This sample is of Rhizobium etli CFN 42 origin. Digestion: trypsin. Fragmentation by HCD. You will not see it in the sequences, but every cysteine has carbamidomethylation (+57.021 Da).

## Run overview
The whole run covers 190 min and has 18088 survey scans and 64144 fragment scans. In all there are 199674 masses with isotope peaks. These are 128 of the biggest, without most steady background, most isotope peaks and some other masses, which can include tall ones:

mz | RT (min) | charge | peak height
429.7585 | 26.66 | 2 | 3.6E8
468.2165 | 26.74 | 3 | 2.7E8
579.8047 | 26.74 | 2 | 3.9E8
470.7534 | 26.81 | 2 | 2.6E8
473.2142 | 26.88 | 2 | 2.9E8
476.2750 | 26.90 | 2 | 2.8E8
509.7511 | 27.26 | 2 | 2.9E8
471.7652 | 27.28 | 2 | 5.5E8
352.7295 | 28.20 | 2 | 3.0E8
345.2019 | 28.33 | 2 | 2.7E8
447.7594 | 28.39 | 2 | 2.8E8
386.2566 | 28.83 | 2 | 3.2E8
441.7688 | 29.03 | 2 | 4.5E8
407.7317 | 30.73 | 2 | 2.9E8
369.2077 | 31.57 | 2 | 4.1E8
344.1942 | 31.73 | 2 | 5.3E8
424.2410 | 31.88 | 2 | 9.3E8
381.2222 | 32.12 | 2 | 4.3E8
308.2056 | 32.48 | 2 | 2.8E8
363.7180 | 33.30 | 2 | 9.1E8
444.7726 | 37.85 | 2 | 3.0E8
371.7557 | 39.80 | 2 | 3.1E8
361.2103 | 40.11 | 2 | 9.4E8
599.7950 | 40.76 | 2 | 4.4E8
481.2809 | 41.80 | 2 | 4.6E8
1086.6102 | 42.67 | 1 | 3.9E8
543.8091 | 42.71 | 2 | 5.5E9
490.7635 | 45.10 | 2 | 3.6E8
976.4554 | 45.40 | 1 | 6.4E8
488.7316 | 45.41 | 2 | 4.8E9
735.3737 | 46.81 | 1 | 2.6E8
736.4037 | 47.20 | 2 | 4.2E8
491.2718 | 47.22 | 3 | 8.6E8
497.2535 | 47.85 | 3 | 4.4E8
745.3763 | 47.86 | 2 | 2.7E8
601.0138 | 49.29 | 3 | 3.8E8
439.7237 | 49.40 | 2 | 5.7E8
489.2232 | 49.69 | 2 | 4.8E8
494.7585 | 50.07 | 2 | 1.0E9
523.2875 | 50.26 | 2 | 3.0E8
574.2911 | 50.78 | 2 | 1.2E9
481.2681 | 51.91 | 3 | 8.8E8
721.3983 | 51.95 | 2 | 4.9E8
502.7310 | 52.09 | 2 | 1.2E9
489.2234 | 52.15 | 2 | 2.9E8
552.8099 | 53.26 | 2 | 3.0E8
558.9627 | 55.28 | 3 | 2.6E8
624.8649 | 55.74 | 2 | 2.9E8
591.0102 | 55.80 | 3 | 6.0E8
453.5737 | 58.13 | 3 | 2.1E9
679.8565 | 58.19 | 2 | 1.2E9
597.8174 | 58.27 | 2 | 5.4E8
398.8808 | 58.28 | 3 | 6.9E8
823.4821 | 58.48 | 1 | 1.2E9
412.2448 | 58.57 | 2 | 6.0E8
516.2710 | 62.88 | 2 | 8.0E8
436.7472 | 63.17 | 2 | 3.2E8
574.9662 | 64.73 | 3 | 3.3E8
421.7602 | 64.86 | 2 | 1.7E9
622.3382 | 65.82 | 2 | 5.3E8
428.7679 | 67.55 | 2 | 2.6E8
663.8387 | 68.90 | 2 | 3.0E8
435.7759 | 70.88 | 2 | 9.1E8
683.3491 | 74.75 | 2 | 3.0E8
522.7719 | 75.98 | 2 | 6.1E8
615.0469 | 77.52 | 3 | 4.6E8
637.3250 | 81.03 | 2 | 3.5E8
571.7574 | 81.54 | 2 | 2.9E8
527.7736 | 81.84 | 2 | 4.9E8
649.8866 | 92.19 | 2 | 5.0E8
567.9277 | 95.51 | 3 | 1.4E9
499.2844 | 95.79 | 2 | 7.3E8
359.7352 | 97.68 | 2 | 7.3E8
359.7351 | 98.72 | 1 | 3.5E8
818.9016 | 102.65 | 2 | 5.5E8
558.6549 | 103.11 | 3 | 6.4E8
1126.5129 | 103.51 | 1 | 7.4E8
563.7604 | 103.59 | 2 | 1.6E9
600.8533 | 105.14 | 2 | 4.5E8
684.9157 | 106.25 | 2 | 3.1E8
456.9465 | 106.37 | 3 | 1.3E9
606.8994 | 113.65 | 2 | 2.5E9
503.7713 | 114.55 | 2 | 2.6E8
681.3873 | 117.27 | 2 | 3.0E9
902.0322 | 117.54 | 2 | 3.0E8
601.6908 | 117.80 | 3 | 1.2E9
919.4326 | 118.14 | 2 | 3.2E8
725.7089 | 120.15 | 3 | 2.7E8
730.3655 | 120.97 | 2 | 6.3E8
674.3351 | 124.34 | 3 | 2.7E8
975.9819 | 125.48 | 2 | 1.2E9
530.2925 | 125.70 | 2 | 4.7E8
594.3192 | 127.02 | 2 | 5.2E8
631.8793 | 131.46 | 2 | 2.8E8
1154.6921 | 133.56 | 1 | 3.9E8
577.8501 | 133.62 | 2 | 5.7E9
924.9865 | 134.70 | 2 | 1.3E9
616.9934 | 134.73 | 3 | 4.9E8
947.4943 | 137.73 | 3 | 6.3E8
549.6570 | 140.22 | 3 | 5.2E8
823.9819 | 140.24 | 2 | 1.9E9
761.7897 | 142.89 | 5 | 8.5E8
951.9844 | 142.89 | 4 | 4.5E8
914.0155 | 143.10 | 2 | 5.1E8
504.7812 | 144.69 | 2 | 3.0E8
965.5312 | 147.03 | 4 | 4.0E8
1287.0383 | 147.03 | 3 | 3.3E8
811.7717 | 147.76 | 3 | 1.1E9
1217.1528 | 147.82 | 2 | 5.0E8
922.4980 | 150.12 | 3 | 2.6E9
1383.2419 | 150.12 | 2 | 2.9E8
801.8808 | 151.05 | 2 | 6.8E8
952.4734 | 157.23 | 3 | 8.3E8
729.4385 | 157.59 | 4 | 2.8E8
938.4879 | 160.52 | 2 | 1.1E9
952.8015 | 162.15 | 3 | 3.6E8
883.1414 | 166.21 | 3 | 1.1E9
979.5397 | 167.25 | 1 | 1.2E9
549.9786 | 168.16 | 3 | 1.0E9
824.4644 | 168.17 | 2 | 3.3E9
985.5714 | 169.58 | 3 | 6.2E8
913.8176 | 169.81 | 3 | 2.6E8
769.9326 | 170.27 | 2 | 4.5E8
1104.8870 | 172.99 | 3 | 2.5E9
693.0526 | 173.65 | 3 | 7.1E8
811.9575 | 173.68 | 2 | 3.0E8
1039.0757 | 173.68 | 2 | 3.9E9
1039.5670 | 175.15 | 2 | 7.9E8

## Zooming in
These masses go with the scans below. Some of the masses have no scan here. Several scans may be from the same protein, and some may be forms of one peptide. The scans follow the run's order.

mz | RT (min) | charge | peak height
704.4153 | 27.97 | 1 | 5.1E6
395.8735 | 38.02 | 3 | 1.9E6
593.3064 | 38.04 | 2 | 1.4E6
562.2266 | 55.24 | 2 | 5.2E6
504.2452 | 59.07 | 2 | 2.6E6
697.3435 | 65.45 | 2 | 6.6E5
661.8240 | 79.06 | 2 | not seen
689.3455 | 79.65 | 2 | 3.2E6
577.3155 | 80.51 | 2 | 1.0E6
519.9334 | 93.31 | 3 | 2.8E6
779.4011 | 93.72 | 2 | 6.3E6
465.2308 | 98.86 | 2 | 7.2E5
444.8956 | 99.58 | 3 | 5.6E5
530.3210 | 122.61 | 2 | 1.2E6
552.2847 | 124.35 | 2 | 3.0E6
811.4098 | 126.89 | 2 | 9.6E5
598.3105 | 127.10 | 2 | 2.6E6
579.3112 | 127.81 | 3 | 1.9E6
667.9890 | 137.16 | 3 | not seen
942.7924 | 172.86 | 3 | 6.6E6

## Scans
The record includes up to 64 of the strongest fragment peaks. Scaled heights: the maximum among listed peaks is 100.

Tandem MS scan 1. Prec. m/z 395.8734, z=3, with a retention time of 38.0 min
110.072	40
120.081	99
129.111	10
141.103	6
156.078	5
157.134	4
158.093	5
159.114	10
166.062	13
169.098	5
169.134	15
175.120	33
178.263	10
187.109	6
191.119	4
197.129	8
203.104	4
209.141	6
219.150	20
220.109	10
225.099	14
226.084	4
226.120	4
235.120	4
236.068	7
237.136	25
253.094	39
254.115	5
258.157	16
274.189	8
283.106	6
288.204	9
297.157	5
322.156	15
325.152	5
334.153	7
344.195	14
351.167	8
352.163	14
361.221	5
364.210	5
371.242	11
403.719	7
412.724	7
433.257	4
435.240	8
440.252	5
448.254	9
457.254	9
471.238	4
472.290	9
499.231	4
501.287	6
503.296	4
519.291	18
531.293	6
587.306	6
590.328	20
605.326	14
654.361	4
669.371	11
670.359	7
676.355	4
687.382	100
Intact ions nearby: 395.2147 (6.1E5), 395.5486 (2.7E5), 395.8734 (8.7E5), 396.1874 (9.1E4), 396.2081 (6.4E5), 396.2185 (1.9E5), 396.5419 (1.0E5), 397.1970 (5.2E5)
Top candidate: FVDHPAASSVR, 0.99
Protein: Hypothetical conserved protein (RHE_CH03486, Q2K4J4)
Peak labels: 175.120 = y(1), 274.189 = y(2), 361.221 = y(3), 448.254 = y(4), 519.291 = y(5), 590.328 = y(6), 687.382 = y(7), 344.195 = y(7)++, 412.724 = y(8)++, 499.231 = b(4), 158.093 = y(1)-NH3, 669.371 = y(7)-H2O, 670.359 = y(7)-NH3, 403.719 = y(8)-H2O++, 219.150 = a(2), 471.238 = a(4), 141.103 = int(PA-CO), 159.114 = int(SV-CO), 169.098 = int(PA), 187.109 = int(SV), 225.099 = int(DH-CO), 235.120 = int(HP), 253.094 = int(DH), 352.163 = int(VDH), 110.072 = immonium H, 120.081 = immonium F

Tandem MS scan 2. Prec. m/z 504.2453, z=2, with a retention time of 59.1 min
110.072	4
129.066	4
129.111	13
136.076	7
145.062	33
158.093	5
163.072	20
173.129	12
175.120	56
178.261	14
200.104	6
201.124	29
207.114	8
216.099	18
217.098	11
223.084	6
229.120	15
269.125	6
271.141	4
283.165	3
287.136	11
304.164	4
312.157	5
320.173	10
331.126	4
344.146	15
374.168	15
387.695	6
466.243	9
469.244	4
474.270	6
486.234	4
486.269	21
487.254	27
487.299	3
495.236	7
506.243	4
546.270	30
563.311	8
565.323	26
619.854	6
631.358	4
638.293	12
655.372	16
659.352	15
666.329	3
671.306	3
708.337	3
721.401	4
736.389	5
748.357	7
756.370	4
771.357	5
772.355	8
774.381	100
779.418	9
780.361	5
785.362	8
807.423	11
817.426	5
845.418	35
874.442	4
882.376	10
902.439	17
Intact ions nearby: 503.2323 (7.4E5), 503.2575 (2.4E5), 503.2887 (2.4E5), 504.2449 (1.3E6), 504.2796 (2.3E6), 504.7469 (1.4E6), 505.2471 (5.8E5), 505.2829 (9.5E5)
Top candidate: RYPELDAGS, 0.99
Protein: Glutathione S-transferase protein (gste, Q2K0J9)
Peak labels: 163.072 = y(2), 320.173 = b(2), 546.270 = b(4), 659.352 = b(5), 774.381 = b(6), 387.695 = b(6)++, 845.418 = b(7), 902.439 = b(8), 145.062 = y(2)-H2O, 216.099 = y(3)-H2O, 331.126 = y(4)-H2O, 756.370 = b(6)-H2O, 631.358 = a(5), 817.426 = a(7), 874.442 = a(8), 495.236 = precursor-H2O++, 136.076 = immonium Y

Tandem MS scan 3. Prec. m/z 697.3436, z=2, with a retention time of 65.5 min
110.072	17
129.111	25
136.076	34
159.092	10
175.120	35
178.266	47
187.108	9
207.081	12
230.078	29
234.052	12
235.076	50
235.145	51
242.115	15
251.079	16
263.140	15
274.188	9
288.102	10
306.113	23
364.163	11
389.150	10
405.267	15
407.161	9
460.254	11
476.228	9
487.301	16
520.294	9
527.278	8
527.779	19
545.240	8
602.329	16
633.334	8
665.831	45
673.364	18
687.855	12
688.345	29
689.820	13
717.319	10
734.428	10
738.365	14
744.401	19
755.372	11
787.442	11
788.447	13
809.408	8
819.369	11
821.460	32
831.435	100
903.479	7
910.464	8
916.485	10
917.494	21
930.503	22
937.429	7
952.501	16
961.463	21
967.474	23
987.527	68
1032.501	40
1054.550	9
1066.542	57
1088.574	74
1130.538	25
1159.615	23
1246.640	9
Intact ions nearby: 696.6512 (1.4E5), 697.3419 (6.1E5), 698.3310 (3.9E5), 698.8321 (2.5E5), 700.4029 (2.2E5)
Top candidate: M(ox)SATGVSAADVVNR, 0.98
Protein: Ribosomal RNA small subunit methyltransferase H (rsmH, Q2K6B3)
Peak labels: 175.120 = y(1), 487.301 = y(4), 602.329 = y(5), 673.364 = y(6), 744.401 = y(7), 831.435 = y(8), 930.503 = y(9), 987.527 = y(10), 1088.574 = y(11), 1159.615 = y(12), 1246.640 = y(13), 235.076 = b(2), 306.113 = b(3), 407.161 = b(4), 242.115 = b(3)-CH4SO, 288.102 = b(3)-H2O, 389.150 = b(4)-H2O, 545.240 = b(6)-H2O, 207.081 = a(2), 688.345 = precursor-H2O++, 187.108 = int(VS)

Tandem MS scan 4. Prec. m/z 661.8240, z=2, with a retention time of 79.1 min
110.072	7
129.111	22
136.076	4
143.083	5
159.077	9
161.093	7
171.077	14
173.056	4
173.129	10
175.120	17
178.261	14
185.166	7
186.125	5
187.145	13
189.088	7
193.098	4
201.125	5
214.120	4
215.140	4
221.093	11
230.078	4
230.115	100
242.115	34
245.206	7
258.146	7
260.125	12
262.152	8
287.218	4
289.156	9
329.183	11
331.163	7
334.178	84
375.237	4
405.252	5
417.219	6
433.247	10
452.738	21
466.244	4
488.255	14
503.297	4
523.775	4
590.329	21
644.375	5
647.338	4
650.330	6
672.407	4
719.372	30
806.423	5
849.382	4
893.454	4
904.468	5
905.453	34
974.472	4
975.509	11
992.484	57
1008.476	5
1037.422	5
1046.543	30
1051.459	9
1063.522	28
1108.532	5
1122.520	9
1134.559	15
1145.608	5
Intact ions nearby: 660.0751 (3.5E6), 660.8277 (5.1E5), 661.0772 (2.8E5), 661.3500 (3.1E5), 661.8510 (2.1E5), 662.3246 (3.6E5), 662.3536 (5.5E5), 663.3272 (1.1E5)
Top candidate: STAASWESQISR, 0.99
Protein: Cell division protein (ftsX, Q2K3N5)
Peak labels: 175.120 = y(1), 262.152 = y(2), 375.237 = y(3), 503.297 = y(4), 590.329 = y(5), 719.372 = y(6), 905.453 = y(7), 992.484 = y(8), 1063.522 = y(9), 1134.559 = y(10), 189.088 = b(2), 260.125 = b(3), 331.163 = b(4), 974.472 = y(8)-H2O, 171.077 = b(2)-H2O, 242.115 = b(3)-H2O, 161.093 = a(2), 230.115 = int(AAS), 329.183 = int(SQI)

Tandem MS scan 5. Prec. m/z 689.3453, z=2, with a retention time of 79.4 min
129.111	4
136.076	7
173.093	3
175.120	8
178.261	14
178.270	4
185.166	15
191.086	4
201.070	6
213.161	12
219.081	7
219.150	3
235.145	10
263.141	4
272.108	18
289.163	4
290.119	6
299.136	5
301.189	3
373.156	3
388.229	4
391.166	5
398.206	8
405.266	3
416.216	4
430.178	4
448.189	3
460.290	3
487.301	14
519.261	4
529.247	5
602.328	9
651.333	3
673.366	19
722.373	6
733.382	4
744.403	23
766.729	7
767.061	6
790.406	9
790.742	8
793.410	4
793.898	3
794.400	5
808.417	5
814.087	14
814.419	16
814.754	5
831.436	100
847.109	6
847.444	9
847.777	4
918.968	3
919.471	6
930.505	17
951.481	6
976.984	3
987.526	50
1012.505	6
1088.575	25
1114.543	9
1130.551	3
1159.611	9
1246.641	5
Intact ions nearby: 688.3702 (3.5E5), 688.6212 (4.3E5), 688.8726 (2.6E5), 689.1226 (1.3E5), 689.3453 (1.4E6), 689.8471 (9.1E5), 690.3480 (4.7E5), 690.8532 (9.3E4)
Against scan 3, this peptide measures about 16.00 Da lighter. Recurring here: that scan's y(6), y(7), y(8), y(9), y(10), y(11), y(12) and y(13). Shifted by that mass: that scan's b(2) to 219.081, b(3) to 290.119, b(4) to 391.166.
Top candidate: MSATGVSAADVVNR, 0.99
Protein: Ribosomal RNA small subunit methyltransferase H (rsmH, Q2K6B3)
Peak labels: 175.120 = y(1), 289.163 = y(2), 388.229 = y(3), 487.301 = y(4), 602.328 = y(5), 673.366 = y(6), 744.403 = y(7), 831.436 = y(8), 930.505 = y(9), 987.526 = y(10), 1088.575 = y(11), 1159.611 = y(12), 1246.641 = y(13), 219.081 = b(2), 290.119 = b(3), 391.166 = b(4), 448.189 = b(5), 201.070 = b(2)-H2O, 272.108 = b(3)-H2O, 373.156 = b(4)-H2O, 430.178 = b(5)-H2O, 529.247 = b(6)-H2O, 191.086 = a(2), 173.093 = int(AT)

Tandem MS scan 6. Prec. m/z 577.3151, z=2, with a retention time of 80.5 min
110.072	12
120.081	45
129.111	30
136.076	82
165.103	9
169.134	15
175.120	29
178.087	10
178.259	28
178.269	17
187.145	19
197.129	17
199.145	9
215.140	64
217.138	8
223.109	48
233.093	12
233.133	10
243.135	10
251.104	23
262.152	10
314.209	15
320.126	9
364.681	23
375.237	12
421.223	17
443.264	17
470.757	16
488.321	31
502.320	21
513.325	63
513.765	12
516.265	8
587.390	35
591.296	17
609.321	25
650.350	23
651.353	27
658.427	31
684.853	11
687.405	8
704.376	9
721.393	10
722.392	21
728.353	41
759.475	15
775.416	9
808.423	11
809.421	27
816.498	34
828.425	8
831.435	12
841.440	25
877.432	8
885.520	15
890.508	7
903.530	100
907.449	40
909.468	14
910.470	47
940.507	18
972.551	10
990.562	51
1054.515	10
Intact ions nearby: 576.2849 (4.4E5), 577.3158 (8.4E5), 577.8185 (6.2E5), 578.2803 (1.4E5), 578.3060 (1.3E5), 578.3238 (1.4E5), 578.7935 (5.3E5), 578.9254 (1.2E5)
Top candidate: YSSGTAVLLSR, 0.99
Protein: 6-aminohexanoate-dimer hydrolase protein (RHE_CH02865, Q2K6A3)
Peak labels: 175.120 = y(1), 262.152 = y(2), 375.237 = y(3), 488.321 = y(4), 587.390 = y(5), 658.427 = y(6), 759.475 = y(7), 816.498 = y(8), 903.530 = y(9), 990.562 = y(10), 251.104 = b(2), 885.520 = y(9)-H2O, 443.264 = y(9)-H2O++, 972.551 = y(10)-H2O, 233.093 = b(2)-H2O, 320.126 = b(3)-H2O, 223.109 = a(2), 314.209 = int(LLS), 136.076 = immonium Y

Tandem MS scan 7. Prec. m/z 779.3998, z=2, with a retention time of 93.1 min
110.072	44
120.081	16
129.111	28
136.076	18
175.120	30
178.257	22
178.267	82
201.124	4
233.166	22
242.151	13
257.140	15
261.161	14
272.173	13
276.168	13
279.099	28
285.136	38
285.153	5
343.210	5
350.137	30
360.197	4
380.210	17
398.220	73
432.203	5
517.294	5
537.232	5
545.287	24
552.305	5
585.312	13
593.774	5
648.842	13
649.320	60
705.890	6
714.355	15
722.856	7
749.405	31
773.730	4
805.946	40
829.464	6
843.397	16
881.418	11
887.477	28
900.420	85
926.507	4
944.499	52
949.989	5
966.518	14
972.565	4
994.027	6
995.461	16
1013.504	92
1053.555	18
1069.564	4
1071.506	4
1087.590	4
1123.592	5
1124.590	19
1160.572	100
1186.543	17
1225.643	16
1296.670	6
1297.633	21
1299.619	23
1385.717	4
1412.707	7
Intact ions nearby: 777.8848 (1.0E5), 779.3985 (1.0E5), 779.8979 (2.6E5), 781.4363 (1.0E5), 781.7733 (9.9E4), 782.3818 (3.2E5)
Top candidate: IFHFLGEENQAPR, 0.99
Protein: Ribosomal RNA small subunit methyltransferase H (rsmH, Q2K6B3)
Peak labels: 175.120 = y(1), 272.173 = y(2), 343.210 = y(3), 585.312 = y(5), 714.355 = y(6), 843.397 = y(7), 900.420 = y(8), 1013.504 = y(9), 1160.572 = y(10), 1297.633 = y(11), 649.320 = y(11)++, 722.856 = y(12)++, 261.161 = b(2), 398.220 = b(3), 545.287 = b(4), 380.210 = b(3)-H2O, 233.166 = a(2), 517.294 = a(4), 257.140 = int(FH-CO), 285.136 = int(FH), 432.203 = int(FHF), 110.072 = immonium H, 120.081 = immonium F

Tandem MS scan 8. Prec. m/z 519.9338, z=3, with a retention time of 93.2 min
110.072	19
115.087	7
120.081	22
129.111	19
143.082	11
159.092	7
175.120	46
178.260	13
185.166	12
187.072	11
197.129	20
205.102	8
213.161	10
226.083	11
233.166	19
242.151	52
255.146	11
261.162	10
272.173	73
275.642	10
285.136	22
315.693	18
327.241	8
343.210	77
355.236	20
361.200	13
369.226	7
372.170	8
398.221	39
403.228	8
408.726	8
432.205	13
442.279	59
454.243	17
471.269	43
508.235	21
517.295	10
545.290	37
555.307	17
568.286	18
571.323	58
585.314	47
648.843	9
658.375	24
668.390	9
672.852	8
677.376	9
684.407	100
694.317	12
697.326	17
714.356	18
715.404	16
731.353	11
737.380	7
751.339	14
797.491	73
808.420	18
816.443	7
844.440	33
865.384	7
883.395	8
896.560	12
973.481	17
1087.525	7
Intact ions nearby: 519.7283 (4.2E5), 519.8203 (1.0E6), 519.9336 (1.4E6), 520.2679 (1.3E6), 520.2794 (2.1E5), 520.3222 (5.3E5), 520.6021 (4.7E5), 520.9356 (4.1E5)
Same neutral mass as scan 7, in a different charge state and at about the same time. The peaks in common include scan 7's b(2), b(3), b(4), y(1), y(2), y(3), y(5) and y(6).
Top candidate: IFHFLGEENQAPR, 0.99
Protein: Ribosomal RNA small subunit methyltransferase H (rsmH, Q2K6B3)
Peak labels: 175.120 = y(1), 272.173 = y(2), 343.210 = y(3), 471.269 = y(4), 585.314 = y(5), 714.356 = y(6), 261.162 = b(2), 398.221 = b(3), 545.290 = b(4), 658.375 = b(5), 844.440 = b(7), 973.481 = b(8), 1087.525 = b(9), 255.146 = y(2)-NH3, 454.243 = y(4)-NH3, 568.286 = y(5)-NH3, 697.326 = y(6)-NH3, 883.395 = y(8)-NH3, 233.166 = a(2), 517.295 = a(4), 816.443 = a(7), 187.072 = int(GE), 285.136 = int(FH), 432.205 = int(FHF), 110.072 = immonium H, 120.081 = immonium F

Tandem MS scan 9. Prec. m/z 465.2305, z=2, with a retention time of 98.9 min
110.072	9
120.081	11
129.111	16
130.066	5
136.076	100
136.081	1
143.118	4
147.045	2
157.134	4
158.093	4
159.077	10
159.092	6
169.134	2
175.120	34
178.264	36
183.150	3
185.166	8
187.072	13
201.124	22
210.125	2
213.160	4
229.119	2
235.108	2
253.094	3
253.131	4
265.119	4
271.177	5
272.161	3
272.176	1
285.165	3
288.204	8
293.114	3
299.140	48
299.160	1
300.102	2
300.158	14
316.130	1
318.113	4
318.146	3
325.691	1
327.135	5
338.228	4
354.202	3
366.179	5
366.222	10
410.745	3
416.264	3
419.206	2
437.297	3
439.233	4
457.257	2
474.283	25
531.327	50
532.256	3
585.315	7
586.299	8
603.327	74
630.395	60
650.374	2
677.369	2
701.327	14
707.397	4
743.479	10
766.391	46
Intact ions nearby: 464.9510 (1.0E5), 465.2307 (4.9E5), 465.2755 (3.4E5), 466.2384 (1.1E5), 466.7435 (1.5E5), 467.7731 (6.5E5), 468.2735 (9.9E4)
Top candidate: YYAPPYR, 0.30
Protein: Lectin-like protein BA14k (RHE_CH02761, Q2K6K6), if the peptide is right
Peak labels: 175.120 = y(1), 603.327 = y(5), 766.391 = y(6), 327.135 = b(2), 158.093 = y(1)-NH3, 586.299 = y(5)-NH3, 299.140 = a(2), 235.108 = int(YA), 136.076 = immonium Y
Probable second peptide in the scan: LDHIWSSSDLGPHLQR (4+, m/z 465.99): 229.119 = b(2), 366.179 = b(3), 416.264 = y(3), 650.374 = y(5), 707.397 = y(6)

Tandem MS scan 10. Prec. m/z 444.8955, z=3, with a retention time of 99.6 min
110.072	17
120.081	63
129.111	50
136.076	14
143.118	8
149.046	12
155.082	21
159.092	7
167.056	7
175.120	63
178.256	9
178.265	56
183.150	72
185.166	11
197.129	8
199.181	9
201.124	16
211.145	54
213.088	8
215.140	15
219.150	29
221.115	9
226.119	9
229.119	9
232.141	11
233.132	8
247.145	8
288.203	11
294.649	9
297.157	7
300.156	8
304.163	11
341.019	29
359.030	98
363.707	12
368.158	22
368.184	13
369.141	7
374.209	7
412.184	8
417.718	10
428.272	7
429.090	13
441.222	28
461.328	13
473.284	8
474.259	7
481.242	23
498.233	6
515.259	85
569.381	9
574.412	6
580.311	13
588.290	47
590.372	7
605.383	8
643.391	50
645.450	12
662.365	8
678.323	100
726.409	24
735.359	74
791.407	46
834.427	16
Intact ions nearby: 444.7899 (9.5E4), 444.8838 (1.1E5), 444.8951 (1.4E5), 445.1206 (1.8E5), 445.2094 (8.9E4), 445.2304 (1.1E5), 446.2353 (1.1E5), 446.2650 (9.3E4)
Top candidate: QAADLVFFHER, 0.99
Protein: Cation transport ATPase protein (fixIf, Q2JYE6)
Peak labels: 175.120 = y(1), 304.163 = y(2), 441.222 = y(3), 221.115 = y(3)++, 588.290 = y(4), 294.649 = y(4)++, 735.359 = y(5), 368.184 = y(5)++, 834.427 = y(6), 417.718 = y(6)++, 474.259 = y(7)++, 515.259 = b(9)++, 368.158 = b(4)-H2O, 369.141 = b(4)-NH3, 481.242 = b(5)-H2O, 580.311 = b(6)-H2O, 300.156 = int(ADL), 110.072 = immonium H, 120.081 = immonium F

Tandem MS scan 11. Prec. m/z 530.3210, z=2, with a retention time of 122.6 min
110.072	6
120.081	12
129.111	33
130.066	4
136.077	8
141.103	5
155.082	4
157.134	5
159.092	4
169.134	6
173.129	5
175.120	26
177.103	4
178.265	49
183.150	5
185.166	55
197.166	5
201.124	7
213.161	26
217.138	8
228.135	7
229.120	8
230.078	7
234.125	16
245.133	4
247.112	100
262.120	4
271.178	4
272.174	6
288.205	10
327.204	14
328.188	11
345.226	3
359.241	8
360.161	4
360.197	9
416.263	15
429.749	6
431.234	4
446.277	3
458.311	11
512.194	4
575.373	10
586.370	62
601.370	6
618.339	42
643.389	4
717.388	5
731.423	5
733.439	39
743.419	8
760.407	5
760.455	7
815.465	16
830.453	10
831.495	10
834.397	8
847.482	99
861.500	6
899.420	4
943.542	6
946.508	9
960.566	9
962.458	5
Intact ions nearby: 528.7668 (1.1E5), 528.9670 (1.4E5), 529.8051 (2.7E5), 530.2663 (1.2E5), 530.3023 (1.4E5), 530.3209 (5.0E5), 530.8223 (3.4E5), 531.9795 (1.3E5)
Top candidate: VLNFGAVAIR, 0.99
Protein: Hypothetical conserved protein (RHE_CH03486, Q2K4J4)
Peak labels: 175.120 = y(1), 288.205 = y(2), 359.241 = y(3), 458.311 = y(4), 586.370 = y(6), 733.439 = y(7), 847.482 = y(8), 960.566 = y(9), 213.161 = b(2), 327.204 = b(3), 271.178 = y(2)-NH3, 830.453 = y(8)-NH3, 943.542 = y(9)-NH3, 185.166 = a(2), 228.135 = int(LN), 234.125 = int(NF-CO), 262.120 = int(NF), 120.081 = immonium F

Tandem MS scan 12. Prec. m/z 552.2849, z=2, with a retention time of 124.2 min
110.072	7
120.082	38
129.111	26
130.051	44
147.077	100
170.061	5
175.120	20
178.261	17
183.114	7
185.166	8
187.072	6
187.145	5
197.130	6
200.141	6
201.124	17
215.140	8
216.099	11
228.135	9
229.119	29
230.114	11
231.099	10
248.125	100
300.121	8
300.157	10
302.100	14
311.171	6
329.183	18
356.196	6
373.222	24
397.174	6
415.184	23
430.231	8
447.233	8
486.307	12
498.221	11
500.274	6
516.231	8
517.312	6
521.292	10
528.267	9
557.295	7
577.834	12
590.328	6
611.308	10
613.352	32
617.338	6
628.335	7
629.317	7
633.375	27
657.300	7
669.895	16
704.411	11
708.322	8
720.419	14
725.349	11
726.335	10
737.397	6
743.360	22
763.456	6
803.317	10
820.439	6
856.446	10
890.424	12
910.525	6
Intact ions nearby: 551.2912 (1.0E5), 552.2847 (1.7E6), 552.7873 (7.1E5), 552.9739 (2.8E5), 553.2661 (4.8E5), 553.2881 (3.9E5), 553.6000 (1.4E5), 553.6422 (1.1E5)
Top candidate: LDADLTNITQ, 0.99
Protein: Pseudoazurin (RHE_PD00298, Q8KIP1)
Peak labels: 147.077 = y(1), 248.125 = y(2), 229.119 = b(2), 300.157 = b(3), 415.184 = b(4), 528.267 = b(5), 629.317 = b(6), 743.360 = b(7), 856.446 = b(8), 130.051 = y(1)-NH3, 230.114 = y(2)-H2O, 231.099 = y(2)-NH3, 397.174 = b(4)-H2O, 611.308 = b(6)-H2O, 725.349 = b(7)-H2O, 726.335 = b(7)-NH3, 201.124 = a(2), 500.274 = a(5), 187.072 = int(DA), 187.145 = int(LT-CO), 197.130 = int(LT-H2O), 200.141 = int(NI-CO), 215.140 = int(LT), 216.099 = int(TN), 228.135 = int(NI), 302.100 = int(DAD), 311.171 = int(LTN-H2O), 329.183 = int(LTN), 430.231 = int(TNIT)
Probable second peptide in the scan: FDHATACFAFLPTR (3+, m/z 551.94): 175.120 = y(1), 373.222 = y(3), 486.307 = y(4), 633.375 = y(5), 704.411 = y(6), 803.317 = b(7)

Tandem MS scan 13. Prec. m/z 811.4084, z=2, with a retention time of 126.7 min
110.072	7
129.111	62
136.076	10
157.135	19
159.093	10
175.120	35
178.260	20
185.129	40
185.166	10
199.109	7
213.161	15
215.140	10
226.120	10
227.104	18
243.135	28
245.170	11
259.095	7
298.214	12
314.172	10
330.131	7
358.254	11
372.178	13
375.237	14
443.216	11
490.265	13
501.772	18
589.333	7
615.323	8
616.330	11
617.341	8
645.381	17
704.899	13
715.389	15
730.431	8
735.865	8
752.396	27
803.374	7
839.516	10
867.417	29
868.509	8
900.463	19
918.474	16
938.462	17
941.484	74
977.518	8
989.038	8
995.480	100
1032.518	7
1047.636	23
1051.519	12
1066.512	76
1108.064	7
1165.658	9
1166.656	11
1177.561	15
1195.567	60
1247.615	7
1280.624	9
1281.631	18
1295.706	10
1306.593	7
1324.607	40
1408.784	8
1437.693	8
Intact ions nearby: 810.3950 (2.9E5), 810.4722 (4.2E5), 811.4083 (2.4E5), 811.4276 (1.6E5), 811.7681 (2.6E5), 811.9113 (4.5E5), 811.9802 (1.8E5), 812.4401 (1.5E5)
Top candidate: LALEEAGADYVDVTR, 0.99
Protein: Glutathione S-transferase protein (gste, Q2K0J9)
Peak labels: 175.120 = y(1), 375.237 = y(3), 490.265 = y(4), 589.333 = y(5), 752.396 = y(6), 867.417 = y(7), 938.462 = y(8), 995.480 = y(9), 1066.512 = y(10), 1195.567 = y(11), 1324.607 = y(12), 1437.693 = y(13), 185.129 = b(2), 298.214 = b(3), 1177.561 = y(11)-H2O, 1306.593 = y(12)-H2O, 157.135 = a(2), 215.140 = int(LE-CO), 243.135 = int(LE), 259.095 = int(EE), 314.172 = int(ALE), 330.131 = int(EEA), 372.178 = int(LEE), 443.216 = int(ALEE), 136.076 = immonium Y

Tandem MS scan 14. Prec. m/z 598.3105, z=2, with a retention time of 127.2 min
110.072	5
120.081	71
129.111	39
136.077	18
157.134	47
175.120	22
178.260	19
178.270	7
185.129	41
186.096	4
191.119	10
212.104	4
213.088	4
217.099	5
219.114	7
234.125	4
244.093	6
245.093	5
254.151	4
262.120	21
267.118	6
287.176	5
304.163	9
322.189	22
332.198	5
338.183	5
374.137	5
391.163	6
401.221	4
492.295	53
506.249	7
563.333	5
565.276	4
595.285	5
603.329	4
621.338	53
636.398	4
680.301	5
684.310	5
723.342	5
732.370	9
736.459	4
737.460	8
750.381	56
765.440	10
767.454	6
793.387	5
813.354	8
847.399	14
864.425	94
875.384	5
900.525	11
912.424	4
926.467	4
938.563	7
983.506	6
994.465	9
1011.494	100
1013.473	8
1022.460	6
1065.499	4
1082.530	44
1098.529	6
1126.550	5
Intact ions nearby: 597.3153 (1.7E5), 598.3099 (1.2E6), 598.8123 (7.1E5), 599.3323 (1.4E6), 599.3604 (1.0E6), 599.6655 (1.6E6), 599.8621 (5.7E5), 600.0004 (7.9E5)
Top candidate: LAFNEEGIFR, 0.99
Protein: Glutathione S-transferase protein (gste, Q2K0J9)
Peak labels: 175.120 = y(1), 322.189 = y(2), 492.295 = y(4), 621.338 = y(5), 750.381 = y(6), 864.425 = y(7), 1011.494 = y(8), 506.249 = y(8)++, 1082.530 = y(9), 185.129 = b(2), 332.198 = b(3), 603.329 = y(5)-H2O, 732.370 = y(6)-H2O, 847.399 = y(7)-NH3, 994.465 = y(8)-NH3, 1065.499 = y(9)-NH3, 157.134 = a(2), 191.119 = int(AF-CO), 219.114 = int(AF), 234.125 = int(FN-CO), 244.093 = int(NE), 262.120 = int(FN), 391.163 = int(FNE), 120.081 = immonium F

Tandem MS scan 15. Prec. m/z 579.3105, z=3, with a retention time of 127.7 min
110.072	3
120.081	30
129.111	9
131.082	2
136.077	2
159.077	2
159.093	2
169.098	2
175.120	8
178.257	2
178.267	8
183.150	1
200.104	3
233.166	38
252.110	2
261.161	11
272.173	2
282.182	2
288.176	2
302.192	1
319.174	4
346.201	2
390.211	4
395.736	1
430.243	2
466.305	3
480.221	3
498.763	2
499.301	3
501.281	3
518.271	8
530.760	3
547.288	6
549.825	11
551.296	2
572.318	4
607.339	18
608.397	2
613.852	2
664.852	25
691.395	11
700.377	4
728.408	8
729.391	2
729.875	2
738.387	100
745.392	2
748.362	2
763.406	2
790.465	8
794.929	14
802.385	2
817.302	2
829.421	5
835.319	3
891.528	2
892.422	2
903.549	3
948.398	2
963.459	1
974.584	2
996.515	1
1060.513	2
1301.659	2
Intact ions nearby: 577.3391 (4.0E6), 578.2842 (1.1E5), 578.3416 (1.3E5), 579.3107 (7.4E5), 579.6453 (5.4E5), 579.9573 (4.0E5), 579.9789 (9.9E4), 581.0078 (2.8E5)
Top candidate: FLFDDTLRPGAASAVR, 0.99
Protein: Cation transport ATPase protein (fixIf, Q2JYE6)
Peak labels: 175.120 = y(1), 728.408 = y(8), 499.301 = y(10)++, 549.825 = y(11)++, 607.339 = y(12)++, 664.852 = y(13)++, 738.387 = y(14)++, 794.929 = y(15)++, 261.161 = b(2), 729.875 = y(14)-NH3++, 233.166 = a(2), 131.082 = int(AS-CO), 159.077 = int(AS), 200.104 = int(GAA), 120.081 = immonium F

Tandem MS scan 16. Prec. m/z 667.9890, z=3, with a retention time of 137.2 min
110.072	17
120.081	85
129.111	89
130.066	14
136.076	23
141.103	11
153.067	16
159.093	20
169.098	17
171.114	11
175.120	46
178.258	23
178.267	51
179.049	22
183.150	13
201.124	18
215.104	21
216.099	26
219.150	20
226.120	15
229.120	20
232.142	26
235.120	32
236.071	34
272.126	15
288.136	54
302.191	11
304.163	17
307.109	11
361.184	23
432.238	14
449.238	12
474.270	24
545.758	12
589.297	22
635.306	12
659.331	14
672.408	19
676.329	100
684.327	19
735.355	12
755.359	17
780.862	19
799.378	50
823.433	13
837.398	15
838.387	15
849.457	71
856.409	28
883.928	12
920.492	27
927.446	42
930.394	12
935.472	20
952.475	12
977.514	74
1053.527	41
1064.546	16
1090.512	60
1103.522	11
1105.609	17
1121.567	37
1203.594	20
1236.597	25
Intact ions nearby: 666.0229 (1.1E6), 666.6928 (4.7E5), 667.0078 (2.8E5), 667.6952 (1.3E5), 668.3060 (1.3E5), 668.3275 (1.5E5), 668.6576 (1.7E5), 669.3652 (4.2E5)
Top candidate: GTFVGSSYLYATAHDWAR, 0.90
Protein: 6-aminohexanoate-dimer hydrolase protein (RHE_CH02865, Q2K6A3)
Peak labels: 175.120 = y(1), 432.238 = y(3), 684.327 = y(5), 755.359 = y(6), 856.409 = y(7), 927.446 = y(8), 1090.512 = y(9), 545.758 = y(9)++, 1203.594 = y(10), 288.136 = b(3)-H2O, 110.072 = immonium H, 120.081 = immonium F, 136.076 = immonium Y, 159.093 = immonium W

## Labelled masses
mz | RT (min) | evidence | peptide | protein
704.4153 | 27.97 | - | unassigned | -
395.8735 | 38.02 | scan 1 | FVDHPAASSVR | Hypothetical conserved protein (Q2K4J4)
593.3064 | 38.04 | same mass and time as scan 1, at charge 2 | FVDHPAASSVR | Hypothetical conserved protein (Q2K4J4)
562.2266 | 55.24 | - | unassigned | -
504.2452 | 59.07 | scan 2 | RYPELDAGS | gste
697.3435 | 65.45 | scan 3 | M(ox)SATGVSAADVVNR | rsmH
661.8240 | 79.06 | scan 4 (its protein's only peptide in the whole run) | STAASWESQISR | ftsX (rests on one peptide)
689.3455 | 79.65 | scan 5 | MSATGVSAADVVNR | rsmH
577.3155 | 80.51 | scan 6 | YSSGTAVLLSR | 6-aminohexanoate-dimer hydrolase protein (Q2K6A3)
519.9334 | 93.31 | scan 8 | IFHFLGEENQAPR | rsmH
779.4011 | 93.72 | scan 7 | IFHFLGEENQAPR | rsmH
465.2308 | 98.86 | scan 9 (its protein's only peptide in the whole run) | YYAPPYR (only a guess) | Lectin-like protein BA14k (Q2K6K6), if the peptide is right (rests on one peptide)
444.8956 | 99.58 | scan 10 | QAADLVFFHER | fixIf
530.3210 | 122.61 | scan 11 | VLNFGAVAIR | Hypothetical conserved protein (Q2K4J4)
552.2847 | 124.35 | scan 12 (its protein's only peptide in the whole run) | LDADLTNITQ | Pseudoazurin (Q8KIP1) (rests on one peptide)
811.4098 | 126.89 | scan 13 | LALEEAGADYVDVTR | gste
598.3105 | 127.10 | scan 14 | LAFNEEGIFR | gste
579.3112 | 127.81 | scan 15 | FLFDDTLRPGAASAVR | fixIf
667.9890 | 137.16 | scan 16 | GTFVGSSYLYATAHDWAR | 6-aminohexanoate-dimer hydrolase protein (Q2K6A3)
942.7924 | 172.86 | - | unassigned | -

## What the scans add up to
- Scans 1 and 11: 2 peptides of Hypothetical conserved protein (RHE_CH03486, Q2K4J4). These scans cover residues 206-215 and 325-335 of its 867 residues.
- Scans 2, 13 and 14: 3 peptides of Glutathione S-transferase protein (gste, Q2K0J9). These scans cover residues 20-34 and 223-241 of its 241 residues.
- Scans 3, 5, 7 and 8: 2 peptides of Ribosomal RNA small subunit methyltransferase H (rsmH, Q2K6B3). These scans cover residues 136-149 and 158-170 of its 341 residues.
- Scans 6 and 16: 2 peptides of 6-aminohexanoate-dimer hydrolase protein (RHE_CH02865, Q2K6A3). These scans cover residues 285-295 and 332-349 of its 473 residues.
- Scans 10 and 15: 2 peptides of Cation transport ATPase protein (fixIf, Q2JYE6). These scans cover residues 562-577 and 663-673 of its 761 residues.